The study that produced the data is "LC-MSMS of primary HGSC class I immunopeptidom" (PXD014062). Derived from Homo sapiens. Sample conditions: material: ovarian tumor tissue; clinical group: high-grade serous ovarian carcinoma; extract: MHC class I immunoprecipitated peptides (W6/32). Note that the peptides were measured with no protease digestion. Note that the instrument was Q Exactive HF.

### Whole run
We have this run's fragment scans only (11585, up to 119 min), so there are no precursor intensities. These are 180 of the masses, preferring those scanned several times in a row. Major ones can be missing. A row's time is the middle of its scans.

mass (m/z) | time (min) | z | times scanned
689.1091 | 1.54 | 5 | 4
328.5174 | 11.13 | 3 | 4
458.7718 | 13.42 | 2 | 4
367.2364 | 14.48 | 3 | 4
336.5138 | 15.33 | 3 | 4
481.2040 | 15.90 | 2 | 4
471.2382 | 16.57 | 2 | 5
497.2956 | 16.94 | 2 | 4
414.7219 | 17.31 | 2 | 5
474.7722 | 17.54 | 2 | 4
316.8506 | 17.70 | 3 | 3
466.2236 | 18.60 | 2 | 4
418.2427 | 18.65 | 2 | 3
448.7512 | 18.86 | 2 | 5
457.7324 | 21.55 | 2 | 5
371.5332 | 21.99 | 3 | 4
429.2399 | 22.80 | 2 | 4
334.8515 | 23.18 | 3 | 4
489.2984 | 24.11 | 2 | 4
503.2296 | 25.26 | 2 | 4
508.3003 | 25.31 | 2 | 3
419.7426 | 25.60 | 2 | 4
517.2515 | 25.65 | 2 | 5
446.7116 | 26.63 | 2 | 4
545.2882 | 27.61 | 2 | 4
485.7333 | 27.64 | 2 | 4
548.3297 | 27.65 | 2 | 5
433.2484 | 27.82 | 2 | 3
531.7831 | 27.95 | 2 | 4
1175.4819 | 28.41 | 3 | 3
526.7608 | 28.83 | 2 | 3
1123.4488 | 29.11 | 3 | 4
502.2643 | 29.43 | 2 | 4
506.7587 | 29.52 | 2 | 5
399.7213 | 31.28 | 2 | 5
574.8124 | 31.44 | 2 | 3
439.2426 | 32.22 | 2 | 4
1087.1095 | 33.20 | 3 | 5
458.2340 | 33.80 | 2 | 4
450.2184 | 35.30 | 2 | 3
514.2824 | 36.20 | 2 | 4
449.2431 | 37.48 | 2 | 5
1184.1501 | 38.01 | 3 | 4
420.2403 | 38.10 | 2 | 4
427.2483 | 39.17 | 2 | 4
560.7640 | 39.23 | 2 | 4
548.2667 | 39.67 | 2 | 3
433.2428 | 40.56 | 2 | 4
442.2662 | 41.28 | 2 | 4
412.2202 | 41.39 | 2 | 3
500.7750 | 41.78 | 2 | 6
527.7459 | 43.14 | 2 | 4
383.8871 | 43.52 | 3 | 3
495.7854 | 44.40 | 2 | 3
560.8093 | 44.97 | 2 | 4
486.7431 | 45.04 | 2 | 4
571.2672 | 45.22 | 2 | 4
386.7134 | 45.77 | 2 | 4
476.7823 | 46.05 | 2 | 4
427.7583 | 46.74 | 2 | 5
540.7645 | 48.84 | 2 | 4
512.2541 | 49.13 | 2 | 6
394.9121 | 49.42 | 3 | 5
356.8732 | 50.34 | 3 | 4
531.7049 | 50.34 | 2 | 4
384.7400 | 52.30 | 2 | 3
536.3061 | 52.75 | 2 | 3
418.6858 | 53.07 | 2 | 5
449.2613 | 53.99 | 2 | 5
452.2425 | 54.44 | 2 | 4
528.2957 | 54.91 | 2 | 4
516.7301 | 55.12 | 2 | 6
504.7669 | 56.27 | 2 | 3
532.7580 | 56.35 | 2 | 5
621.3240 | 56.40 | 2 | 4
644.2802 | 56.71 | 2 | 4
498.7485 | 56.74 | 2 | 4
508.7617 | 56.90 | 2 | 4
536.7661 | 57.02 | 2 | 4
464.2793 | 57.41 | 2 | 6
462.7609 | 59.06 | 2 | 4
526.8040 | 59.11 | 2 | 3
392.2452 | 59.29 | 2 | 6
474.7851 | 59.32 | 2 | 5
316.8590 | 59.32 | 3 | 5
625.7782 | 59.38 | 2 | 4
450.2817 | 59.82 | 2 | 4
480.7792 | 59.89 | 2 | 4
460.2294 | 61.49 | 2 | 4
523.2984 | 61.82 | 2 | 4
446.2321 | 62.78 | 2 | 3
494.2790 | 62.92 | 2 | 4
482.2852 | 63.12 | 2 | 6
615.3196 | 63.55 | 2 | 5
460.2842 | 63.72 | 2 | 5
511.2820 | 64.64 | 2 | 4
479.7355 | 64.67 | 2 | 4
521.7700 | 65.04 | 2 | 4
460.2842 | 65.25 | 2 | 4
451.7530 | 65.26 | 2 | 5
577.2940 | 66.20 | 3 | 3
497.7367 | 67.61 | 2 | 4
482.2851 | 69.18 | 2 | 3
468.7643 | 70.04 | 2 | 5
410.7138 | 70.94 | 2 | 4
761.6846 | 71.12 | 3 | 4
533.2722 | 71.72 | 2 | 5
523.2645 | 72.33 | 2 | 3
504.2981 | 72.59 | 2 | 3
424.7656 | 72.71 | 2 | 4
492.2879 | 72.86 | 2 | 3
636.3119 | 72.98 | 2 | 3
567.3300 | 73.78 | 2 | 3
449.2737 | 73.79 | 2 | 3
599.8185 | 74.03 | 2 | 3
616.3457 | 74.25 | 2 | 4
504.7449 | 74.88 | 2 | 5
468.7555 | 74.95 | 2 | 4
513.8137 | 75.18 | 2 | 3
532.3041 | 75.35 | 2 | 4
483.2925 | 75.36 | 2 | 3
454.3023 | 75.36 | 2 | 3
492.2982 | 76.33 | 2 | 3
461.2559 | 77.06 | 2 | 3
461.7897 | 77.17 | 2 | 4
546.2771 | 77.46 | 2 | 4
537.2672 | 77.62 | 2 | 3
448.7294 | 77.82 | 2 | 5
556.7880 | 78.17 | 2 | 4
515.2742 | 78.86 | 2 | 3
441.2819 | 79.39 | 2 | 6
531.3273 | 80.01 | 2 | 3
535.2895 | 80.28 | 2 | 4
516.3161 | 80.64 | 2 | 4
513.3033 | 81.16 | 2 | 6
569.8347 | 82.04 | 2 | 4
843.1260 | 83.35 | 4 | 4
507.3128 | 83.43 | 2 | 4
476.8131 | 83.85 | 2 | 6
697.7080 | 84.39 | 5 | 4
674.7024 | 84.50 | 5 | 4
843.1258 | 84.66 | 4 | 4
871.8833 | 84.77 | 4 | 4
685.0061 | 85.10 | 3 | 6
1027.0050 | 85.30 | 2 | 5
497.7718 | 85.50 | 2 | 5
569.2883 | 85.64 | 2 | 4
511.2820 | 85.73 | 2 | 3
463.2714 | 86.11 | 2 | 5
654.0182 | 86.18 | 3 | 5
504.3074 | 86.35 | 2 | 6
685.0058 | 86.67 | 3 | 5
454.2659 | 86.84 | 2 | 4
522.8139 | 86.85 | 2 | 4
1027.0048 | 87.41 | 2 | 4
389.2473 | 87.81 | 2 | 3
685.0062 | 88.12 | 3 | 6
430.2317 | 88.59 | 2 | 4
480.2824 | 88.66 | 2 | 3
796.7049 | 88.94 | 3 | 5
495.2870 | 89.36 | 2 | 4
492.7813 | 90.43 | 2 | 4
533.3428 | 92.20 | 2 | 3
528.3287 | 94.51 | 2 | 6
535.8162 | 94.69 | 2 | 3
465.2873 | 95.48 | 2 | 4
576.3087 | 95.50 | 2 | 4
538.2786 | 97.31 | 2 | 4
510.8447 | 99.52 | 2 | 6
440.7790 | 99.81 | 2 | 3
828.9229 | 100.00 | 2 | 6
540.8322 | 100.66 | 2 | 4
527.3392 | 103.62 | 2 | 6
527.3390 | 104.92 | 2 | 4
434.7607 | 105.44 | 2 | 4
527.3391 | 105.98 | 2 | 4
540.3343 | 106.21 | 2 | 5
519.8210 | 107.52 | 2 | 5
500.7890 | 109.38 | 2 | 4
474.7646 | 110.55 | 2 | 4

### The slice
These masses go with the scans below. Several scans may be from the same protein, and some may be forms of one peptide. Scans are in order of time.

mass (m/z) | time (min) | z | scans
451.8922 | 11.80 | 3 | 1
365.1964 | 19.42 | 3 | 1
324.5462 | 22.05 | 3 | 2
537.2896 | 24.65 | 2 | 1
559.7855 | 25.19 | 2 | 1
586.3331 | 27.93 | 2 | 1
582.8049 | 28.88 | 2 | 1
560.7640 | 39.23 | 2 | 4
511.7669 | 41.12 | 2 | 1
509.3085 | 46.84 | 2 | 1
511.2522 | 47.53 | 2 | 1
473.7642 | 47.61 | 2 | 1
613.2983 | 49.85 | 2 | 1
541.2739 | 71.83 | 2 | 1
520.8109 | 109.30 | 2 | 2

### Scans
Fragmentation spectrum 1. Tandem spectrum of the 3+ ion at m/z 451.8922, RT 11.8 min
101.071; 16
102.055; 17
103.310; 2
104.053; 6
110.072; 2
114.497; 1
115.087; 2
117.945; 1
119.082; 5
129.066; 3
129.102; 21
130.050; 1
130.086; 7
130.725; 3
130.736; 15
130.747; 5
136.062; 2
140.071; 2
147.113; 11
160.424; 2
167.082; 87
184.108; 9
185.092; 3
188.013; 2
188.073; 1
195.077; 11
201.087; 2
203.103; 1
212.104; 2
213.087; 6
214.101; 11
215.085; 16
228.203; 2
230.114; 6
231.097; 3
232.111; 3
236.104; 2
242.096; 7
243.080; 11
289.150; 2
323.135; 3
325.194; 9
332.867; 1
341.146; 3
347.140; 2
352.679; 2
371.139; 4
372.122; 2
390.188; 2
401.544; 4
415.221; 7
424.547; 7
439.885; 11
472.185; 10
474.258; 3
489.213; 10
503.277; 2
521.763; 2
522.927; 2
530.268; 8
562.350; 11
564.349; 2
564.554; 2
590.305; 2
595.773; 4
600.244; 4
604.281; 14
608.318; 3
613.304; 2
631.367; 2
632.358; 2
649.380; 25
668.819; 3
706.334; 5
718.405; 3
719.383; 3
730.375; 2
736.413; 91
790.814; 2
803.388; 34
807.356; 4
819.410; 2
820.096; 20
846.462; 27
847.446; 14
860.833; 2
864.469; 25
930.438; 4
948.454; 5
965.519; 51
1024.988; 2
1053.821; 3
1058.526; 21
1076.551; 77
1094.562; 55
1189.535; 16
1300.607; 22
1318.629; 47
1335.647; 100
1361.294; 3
Best candidate: QMETQSSMRKK, probability 99%
Fragment ions:
101.071  a1
102.055  E immonium
104.053  M immonium
129.102  y1-H2O
130.086  y1-NH3
147.113  y1
203.103  int(ET-CO)
212.104  int(TQ-H2O)
213.087  int(ET-H2O)
230.114  int(TQ)
231.097  int(ET)
232.111  a2
242.096  b2-H2O
243.080  b2-NH3
325.194  y5^2+
371.139  b3-H2O
372.122  b3-NH3
472.185  b4-H2O
474.258  y8-H2O^2+
503.277  int(SMRK)
562.350  y4
595.773  b10-NH3^2+
600.244  b5-H2O
604.281  b10^2+
613.304  y10^2+
631.367  y5-H2O
632.358  y5-NH3
649.380  y5
718.405  y6-H2O
719.383  y6-NH3
736.413  y6
846.462  y7-H2O
847.446  y7-NH3
864.469  y7
965.519  y8
1076.551  y9-H2O
1094.562  y9
1189.535  b10-H2O

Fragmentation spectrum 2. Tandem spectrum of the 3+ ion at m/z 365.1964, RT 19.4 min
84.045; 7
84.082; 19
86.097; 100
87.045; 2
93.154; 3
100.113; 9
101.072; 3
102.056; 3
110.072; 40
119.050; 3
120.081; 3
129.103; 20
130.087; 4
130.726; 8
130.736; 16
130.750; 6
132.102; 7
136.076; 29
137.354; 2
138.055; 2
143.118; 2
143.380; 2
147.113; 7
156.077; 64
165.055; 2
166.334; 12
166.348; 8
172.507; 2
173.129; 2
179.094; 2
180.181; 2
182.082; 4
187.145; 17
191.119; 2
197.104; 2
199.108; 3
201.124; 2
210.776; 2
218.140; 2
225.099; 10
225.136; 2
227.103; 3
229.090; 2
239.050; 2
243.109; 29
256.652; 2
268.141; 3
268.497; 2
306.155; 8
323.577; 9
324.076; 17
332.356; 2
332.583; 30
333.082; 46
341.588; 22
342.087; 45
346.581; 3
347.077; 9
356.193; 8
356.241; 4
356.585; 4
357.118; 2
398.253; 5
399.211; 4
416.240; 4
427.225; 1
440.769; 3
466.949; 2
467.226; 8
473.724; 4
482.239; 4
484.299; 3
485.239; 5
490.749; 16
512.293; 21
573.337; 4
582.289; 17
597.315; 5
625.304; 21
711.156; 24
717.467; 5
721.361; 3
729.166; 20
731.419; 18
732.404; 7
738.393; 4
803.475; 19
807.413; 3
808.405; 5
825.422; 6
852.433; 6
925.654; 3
Best candidate: IQRNPEISH, probability 99%
Fragment ions:
84.045  E-H2O immonium
86.097  L/I immonium
101.072  Q immonium
102.056  E immonium
110.072  H immonium
156.077  y1
191.119  b3-NH3^2+
225.099  y2-H2O
243.109  y2
256.652  b4^2+
356.193  y3
398.253  b3
399.211  int(QRN)
467.226  y4-H2O
482.239  y8-NH3^2+
484.299  a4
485.239  y4
490.749  y8^2+
512.293  b4
582.289  y5
721.361  b6-NH3
738.393  b6
852.433  y7

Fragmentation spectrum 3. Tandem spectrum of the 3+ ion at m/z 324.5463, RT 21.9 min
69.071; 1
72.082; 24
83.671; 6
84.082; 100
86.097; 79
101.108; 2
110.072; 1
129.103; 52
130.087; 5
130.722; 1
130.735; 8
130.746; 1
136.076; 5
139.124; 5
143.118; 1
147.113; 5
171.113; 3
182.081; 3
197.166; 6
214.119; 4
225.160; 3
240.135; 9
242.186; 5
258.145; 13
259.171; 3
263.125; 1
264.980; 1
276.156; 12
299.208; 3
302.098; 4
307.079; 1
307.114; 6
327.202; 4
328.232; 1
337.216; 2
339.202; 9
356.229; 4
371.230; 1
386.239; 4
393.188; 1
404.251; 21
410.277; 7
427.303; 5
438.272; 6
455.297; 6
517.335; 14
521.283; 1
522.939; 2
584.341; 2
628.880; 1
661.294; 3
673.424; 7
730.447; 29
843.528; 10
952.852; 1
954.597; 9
Best candidate: KLGGVIKEK, probability 99%
Fragment ions:
72.082  V immonium
84.082  K-NH3 immonium
86.097  L/I immonium
101.108  a1
129.103  y1-H2O
130.087  y1-NH3
143.118  int(LG-CO)
147.113  y1
171.113  int(LG)
214.119  int(GGV)
225.160  b2-NH3
242.186  b2
258.145  y2-H2O
259.171  y4^2+
276.156  y2
299.208  b3
327.202  int(LGGV)
328.232  a4
337.216  y6^2+
339.202  b4-NH3
356.229  b4
371.230  int(IKE)
386.239  y3-H2O
404.251  y3
427.303  a5
438.272  b5-NH3
455.297  b5
517.335  y4
673.424  y6
730.447  y7
843.528  y8

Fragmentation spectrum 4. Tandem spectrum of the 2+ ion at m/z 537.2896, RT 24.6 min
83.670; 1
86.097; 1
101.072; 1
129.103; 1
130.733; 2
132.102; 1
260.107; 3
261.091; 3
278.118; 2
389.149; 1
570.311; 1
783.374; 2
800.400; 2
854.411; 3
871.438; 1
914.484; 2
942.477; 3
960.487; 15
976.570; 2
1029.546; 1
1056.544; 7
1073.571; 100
Best candidate: RQRETEAAL, probability 90%
Fragment ions:
86.097  L/I immonium
101.072  Q immonium
132.102  y1
570.311  b4
783.374  b6-NH3
800.400  b6
854.411  b7-NH3
871.438  b7
914.484  a8
942.477  b8
1073.571  parent

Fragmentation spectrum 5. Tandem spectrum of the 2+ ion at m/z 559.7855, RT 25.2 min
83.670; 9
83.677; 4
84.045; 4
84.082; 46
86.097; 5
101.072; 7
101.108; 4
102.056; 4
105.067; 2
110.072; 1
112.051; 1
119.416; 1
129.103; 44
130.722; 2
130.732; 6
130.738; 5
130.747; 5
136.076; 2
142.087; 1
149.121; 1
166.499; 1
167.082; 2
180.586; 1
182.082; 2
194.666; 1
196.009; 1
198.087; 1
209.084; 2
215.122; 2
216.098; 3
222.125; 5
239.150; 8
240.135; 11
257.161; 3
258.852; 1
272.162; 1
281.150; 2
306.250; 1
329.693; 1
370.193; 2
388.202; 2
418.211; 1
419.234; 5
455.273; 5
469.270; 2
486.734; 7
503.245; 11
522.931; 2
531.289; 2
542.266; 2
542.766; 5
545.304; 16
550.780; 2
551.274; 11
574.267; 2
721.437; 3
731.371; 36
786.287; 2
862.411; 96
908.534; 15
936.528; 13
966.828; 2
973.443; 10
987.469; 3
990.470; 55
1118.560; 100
Best candidate: KQMGEQREL, probability 99%
Fragment ions:
84.045  E-H2O immonium
84.082  K-NH3 immonium
86.097  L/I immonium
101.072  Q immonium
101.108  a1
102.056  E immonium
239.150  b2-H2O
240.135  b2-NH3
257.161  b2
370.193  b3-H2O
388.202  b3
486.734  y8-H2O^2+
545.304  y4
550.780  parent-H2O^2+
551.274  parent-NH3^2+
574.267  b5
731.371  y6
862.411  y7
973.443  y8-NH3
987.469  b8
990.470  y8
1118.560  parent

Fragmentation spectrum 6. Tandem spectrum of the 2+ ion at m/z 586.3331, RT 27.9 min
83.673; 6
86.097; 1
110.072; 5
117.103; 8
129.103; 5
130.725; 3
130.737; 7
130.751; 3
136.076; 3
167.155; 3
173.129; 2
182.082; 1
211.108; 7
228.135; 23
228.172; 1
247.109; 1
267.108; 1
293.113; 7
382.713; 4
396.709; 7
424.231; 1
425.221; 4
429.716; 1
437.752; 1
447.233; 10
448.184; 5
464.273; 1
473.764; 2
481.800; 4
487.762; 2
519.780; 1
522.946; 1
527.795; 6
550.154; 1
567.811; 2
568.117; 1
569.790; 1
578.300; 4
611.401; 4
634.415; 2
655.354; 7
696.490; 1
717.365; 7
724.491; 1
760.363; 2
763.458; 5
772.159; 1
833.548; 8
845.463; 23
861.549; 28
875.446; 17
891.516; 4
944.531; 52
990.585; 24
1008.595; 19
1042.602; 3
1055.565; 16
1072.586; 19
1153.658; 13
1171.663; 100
Best candidate: VQVKRIHEY, probability 99%
Fragment ions:
86.097  L/I immonium
110.072  H immonium
136.076  Y immonium
182.082  y1
211.108  b2-NH3
228.135  b2
228.172  int(VK)
267.108  int(HE)
293.113  y2-H2O
448.184  y3
527.795  y8-H2O^2+
611.401  b5
696.490  a6
717.365  y5
724.491  b6
833.548  a7
845.463  y6
861.549  b7
944.531  y7
990.585  b8
1055.565  y8-NH3
1072.586  y8
1171.663  parent

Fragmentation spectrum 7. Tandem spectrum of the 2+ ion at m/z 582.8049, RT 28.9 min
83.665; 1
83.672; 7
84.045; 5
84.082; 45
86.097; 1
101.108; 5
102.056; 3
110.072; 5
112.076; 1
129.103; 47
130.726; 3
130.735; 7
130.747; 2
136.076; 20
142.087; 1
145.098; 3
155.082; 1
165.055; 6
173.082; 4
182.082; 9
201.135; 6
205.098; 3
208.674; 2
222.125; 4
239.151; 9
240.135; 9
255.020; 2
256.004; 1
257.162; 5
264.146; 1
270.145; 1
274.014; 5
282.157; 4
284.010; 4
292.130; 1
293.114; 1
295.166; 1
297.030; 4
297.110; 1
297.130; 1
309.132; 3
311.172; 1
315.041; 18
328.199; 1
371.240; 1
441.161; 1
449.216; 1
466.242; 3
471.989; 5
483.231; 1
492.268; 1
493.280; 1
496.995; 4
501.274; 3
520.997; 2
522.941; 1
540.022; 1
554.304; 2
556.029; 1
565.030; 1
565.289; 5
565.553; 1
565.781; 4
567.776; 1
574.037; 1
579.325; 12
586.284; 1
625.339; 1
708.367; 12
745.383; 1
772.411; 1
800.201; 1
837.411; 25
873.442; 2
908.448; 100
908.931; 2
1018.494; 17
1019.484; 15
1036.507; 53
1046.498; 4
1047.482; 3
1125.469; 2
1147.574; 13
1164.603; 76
Best candidate: KQAEELRQY, probability 99%
Fragment ions:
84.045  E-H2O immonium
84.082  K-NH3 immonium
86.097  L/I immonium
101.108  a1
102.056  E immonium
136.076  Y immonium
182.082  y1
239.151  b2-H2O
240.135  b2-NH3
257.162  b2
292.130  y2-H2O
293.114  y2-NH3
311.172  b3-NH3
328.199  b3
449.216  y3-NH3
466.242  y3
492.268  b8^2+
579.325  y4
586.284  b5
708.367  y5
837.411  y6
908.448  y7
1018.494  y8-H2O
1019.484  y8-NH3
1036.507  y8
1164.603  parent

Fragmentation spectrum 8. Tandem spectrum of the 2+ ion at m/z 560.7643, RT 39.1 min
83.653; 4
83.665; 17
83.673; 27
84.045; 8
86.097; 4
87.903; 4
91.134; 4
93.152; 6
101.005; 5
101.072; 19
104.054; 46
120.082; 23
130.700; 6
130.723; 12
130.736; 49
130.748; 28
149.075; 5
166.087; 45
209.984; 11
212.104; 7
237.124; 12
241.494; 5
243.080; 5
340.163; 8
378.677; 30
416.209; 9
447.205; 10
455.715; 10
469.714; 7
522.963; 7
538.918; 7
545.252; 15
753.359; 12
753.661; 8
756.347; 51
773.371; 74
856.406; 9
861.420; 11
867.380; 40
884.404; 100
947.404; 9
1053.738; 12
Best candidate: MQREPNQAF, probability 99%
Fragment ions:
84.045  E-H2O immonium
101.072  Q immonium
104.054  M immonium
120.082  F immonium
166.087  y1
212.104  int(PN)
237.124  y2
243.080  b2-NH3
340.163  int(PNQ)
378.677  b6^2+
416.209  b3
469.714  b8-NH3^2+
545.252  b4
756.347  b6
856.406  a7
861.420  y7
867.380  b7-NH3
884.404  b7

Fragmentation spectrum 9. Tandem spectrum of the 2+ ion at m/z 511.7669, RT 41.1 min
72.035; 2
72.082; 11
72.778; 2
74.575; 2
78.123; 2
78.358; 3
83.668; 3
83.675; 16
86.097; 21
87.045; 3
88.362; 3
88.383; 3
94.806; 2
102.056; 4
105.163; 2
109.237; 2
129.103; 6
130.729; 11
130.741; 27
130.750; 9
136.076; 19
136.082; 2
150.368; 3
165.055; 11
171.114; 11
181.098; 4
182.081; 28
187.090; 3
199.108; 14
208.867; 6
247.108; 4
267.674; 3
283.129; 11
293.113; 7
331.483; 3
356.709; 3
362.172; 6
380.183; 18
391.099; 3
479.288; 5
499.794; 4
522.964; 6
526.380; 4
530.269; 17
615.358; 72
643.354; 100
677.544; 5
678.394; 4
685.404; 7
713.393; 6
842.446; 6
Best candidate: TQRGSIPTY, probability 99%
Fragment ions:
86.097  L/I immonium
136.076  Y immonium
171.114  int(PT-CO)
181.098  int(PT-H2O)
182.081  y1
199.108  int(PT)
283.129  y2
362.172  y3-H2O
380.183  y3
530.269  b5
615.358  a6
643.354  b6

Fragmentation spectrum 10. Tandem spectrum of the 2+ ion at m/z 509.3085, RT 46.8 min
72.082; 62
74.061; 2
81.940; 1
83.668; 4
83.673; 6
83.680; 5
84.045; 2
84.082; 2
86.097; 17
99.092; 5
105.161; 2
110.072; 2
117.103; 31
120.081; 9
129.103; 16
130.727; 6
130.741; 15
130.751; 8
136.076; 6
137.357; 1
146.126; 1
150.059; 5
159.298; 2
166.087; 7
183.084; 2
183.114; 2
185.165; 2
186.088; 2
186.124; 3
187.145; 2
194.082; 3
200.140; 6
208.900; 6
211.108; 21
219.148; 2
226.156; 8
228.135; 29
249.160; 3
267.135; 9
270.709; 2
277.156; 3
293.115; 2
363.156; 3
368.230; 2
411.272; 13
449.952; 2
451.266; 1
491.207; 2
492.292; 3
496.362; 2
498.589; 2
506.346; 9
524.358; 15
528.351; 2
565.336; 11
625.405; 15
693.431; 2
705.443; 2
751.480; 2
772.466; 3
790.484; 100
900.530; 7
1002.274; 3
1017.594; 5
Best candidate: VQPKGKITF, probability 99%
Fragment ions:
72.082  V immonium
74.061  T immonium
84.045  Q-NH3 immonium
84.082  K-NH3 immonium
86.097  L/I immonium
120.081  F immonium
166.087  y1
186.124  int(KG)
200.140  a2
211.108  b2-NH3
226.156  int(PK)
228.135  b2
267.135  y2
411.272  int(PKGK)
451.266  y8-NH3^2+
492.292  b5-H2O
524.358  int(PKGKI)
565.336  y5
625.405  int(PKGKIT)
693.431  y6
751.480  b7
772.466  y7-H2O
790.484  y7
900.530  y8-H2O

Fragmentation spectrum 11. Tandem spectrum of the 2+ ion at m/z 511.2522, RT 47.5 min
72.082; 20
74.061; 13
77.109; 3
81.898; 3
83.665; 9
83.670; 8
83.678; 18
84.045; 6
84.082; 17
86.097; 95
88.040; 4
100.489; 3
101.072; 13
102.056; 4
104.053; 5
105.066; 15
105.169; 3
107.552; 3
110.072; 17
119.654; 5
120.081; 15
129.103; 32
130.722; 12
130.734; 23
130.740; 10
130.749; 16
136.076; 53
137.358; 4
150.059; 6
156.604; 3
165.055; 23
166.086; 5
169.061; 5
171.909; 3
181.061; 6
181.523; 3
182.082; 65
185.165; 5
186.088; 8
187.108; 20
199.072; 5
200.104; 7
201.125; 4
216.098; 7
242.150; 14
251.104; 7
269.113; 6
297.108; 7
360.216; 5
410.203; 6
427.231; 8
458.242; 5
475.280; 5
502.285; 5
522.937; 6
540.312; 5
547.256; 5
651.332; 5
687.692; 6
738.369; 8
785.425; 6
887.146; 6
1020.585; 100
Best candidate: IQQGLNADY, probability 90%
Fragment ions:
84.045  Q-NH3 immonium
86.097  L/I immonium
88.040  D immonium
101.072  Q immonium
136.076  Y immonium
182.082  y1
242.150  b2
297.108  y2
410.203  b4-NH3
427.231  b4
540.312  b5

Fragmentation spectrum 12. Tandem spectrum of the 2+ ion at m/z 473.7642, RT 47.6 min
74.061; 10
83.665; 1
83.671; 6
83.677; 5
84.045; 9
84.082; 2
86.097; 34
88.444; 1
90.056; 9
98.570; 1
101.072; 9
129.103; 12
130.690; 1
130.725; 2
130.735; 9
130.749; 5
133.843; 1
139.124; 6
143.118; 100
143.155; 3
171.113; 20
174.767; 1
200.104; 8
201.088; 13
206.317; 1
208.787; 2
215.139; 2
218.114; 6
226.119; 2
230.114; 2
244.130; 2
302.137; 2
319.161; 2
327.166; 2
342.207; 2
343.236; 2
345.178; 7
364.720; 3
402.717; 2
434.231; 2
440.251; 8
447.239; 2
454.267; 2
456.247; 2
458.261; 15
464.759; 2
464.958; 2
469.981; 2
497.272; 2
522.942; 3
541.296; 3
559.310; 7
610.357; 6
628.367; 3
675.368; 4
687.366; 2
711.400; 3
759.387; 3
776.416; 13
Best candidate: GLTDKLTQA, probability 99%
Fragment ions:
74.061  T immonium
84.045  Q-NH3 immonium
84.082  K-NH3 immonium
86.097  L/I immonium
90.056  y1
101.072  Q immonium
143.118  a2
171.113  b2
200.104  y2-H2O
201.088  y2-NH3
215.139  int(LT)
218.114  y2
230.114  int(TQ)
244.130  int(DK)
302.137  y3-NH3
319.161  y3
327.166  int(TDK-H2O)
343.236  int(KLT)
345.178  int(TDK)
458.261  int(LTDK)
464.759  parent-H2O^2+
497.272  b5-H2O
610.357  b6-H2O
628.367  b6
675.368  y6
711.400  b7-H2O
759.387  y7-NH3
776.416  y7

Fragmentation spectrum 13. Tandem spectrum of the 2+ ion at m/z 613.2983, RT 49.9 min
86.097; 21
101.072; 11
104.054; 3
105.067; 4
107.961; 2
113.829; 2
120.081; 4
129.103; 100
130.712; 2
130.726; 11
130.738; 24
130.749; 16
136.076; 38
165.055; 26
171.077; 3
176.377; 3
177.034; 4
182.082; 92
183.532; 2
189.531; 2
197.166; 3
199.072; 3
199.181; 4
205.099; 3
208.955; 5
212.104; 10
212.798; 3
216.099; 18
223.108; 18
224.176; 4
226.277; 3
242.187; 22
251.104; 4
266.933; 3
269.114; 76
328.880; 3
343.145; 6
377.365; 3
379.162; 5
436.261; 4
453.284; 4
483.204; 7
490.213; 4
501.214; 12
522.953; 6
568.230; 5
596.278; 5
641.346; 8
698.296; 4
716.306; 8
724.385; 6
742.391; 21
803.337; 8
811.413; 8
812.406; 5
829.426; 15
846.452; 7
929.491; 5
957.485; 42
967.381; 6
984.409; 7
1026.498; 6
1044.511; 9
Best candidate: KLPNMGTSQSY, probability 99%
Fragment ions:
86.097  L/I immonium
101.072  Q immonium
104.054  M immonium
136.076  Y immonium
182.082  y1
212.104  int(PN)
216.099  int(SQ)
224.176  b2-H2O
242.187  b2
251.104  y2-H2O
269.114  y2
343.145  int(PNM)
379.162  y3-H2O
436.261  b4-NH3
453.284  b4
501.214  int(PNMGT)
568.230  y5-NH3
641.346  b6
724.385  b7-H2O
742.391  b7
811.413  b8-H2O
812.406  b8-NH3
829.426  b8
929.491  a9
957.485  b9
967.381  y9-NH3
984.409  y9
1026.498  b10-H2O
1044.511  b10

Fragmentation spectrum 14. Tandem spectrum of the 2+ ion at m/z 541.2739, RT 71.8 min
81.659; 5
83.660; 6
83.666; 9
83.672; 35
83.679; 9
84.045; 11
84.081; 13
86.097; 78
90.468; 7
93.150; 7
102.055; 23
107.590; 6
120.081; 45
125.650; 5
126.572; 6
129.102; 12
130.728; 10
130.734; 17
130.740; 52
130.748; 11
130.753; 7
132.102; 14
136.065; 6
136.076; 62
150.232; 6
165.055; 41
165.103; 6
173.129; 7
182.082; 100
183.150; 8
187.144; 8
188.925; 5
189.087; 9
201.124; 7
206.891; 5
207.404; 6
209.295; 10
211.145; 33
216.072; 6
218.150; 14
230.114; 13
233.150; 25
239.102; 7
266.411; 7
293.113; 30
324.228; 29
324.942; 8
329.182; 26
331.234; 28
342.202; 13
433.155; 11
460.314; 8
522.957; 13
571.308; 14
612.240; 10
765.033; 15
Best candidate: TQVIEISEY, probability 80%
Fragment ions:
84.045  E-H2O immonium
86.097  L/I immonium
102.055  E immonium
136.076  Y immonium
182.082  y1
230.114  b2
293.113  y2-H2O
329.182  b3
342.202  int(VIE)
571.308  b5

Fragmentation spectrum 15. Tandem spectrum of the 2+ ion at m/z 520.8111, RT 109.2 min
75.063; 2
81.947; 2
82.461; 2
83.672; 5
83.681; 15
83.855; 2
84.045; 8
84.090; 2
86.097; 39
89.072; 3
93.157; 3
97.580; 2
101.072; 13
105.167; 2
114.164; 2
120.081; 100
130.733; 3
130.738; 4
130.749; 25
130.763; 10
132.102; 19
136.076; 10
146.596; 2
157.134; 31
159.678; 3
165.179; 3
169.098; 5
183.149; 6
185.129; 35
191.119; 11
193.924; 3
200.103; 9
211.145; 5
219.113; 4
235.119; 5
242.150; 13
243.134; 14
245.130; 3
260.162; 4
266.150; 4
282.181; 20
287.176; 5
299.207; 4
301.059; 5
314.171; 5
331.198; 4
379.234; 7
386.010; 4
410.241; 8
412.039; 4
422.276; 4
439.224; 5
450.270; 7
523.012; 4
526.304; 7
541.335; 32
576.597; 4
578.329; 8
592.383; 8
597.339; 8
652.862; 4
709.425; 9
Best candidate: ALFPAPLAQI, probability 98%
Fragment ions:
84.045  Q-NH3 immonium
86.097  L/I immonium
101.072  Q immonium
120.081  F immonium
132.102  y1
157.134  a2
169.098  int(PA)
183.149  int(PL-CO)
185.129  b2
200.103  int(AQ)
211.145  int(PL)
242.150  y2-H2O
243.134  y2-NH3
245.130  int(FP)
260.162  y2
266.150  int(PAP)
282.181  int(APL)
314.171  y3-NH3
331.198  y3
379.234  int(PAPL)
410.241  int(PLAQ)
450.270  int(PAPLA)
541.335  y5
578.329  int(PAPLAQ)
597.339  b6
709.425  y7

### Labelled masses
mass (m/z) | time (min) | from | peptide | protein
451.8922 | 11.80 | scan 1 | QMETQSSMRKK | IPO5
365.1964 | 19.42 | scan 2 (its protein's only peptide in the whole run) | IQRNPEISH | UBQLN1 (or a close relative) (rests on one peptide)
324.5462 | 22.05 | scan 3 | KLGGVIKEK | NOP58
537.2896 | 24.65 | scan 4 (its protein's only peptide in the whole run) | RQRETEAAL | GID8 (rests on one peptide)
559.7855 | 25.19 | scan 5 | KQMGEQREL | PNP
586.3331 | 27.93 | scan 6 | VQVKRIHEY | PYGL
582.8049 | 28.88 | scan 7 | KQAEELRQY | NBPF1 (or a close relative)
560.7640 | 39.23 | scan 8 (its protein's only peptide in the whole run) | MQREPNQAF | TARDBP (rests on one peptide)
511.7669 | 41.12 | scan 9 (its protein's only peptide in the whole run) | TQRGSIPTY | STK38L (rests on one peptide)
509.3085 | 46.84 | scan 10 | VQPKGKITF | PIPSL (or a close relative)
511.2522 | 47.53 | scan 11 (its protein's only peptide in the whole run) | IQQGLNADY | CD99L2 (rests on one peptide)
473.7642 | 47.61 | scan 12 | GLTDKLTQA | PNP
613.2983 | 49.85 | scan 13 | KLPNMGTSQSY | BBS10
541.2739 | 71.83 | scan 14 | TQVIEISEY (uncertain) | NOP58, if the peptide is right
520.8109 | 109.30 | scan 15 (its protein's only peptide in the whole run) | ALFPAPLAQI | RNF214 (rests on one peptide)

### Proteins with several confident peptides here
- Scans 5 and 12: 2 peptides of Purine nucleoside phosphorylase (PNP, P00491). These scans cover residues 37-45 and 179-187 of its 289 residues.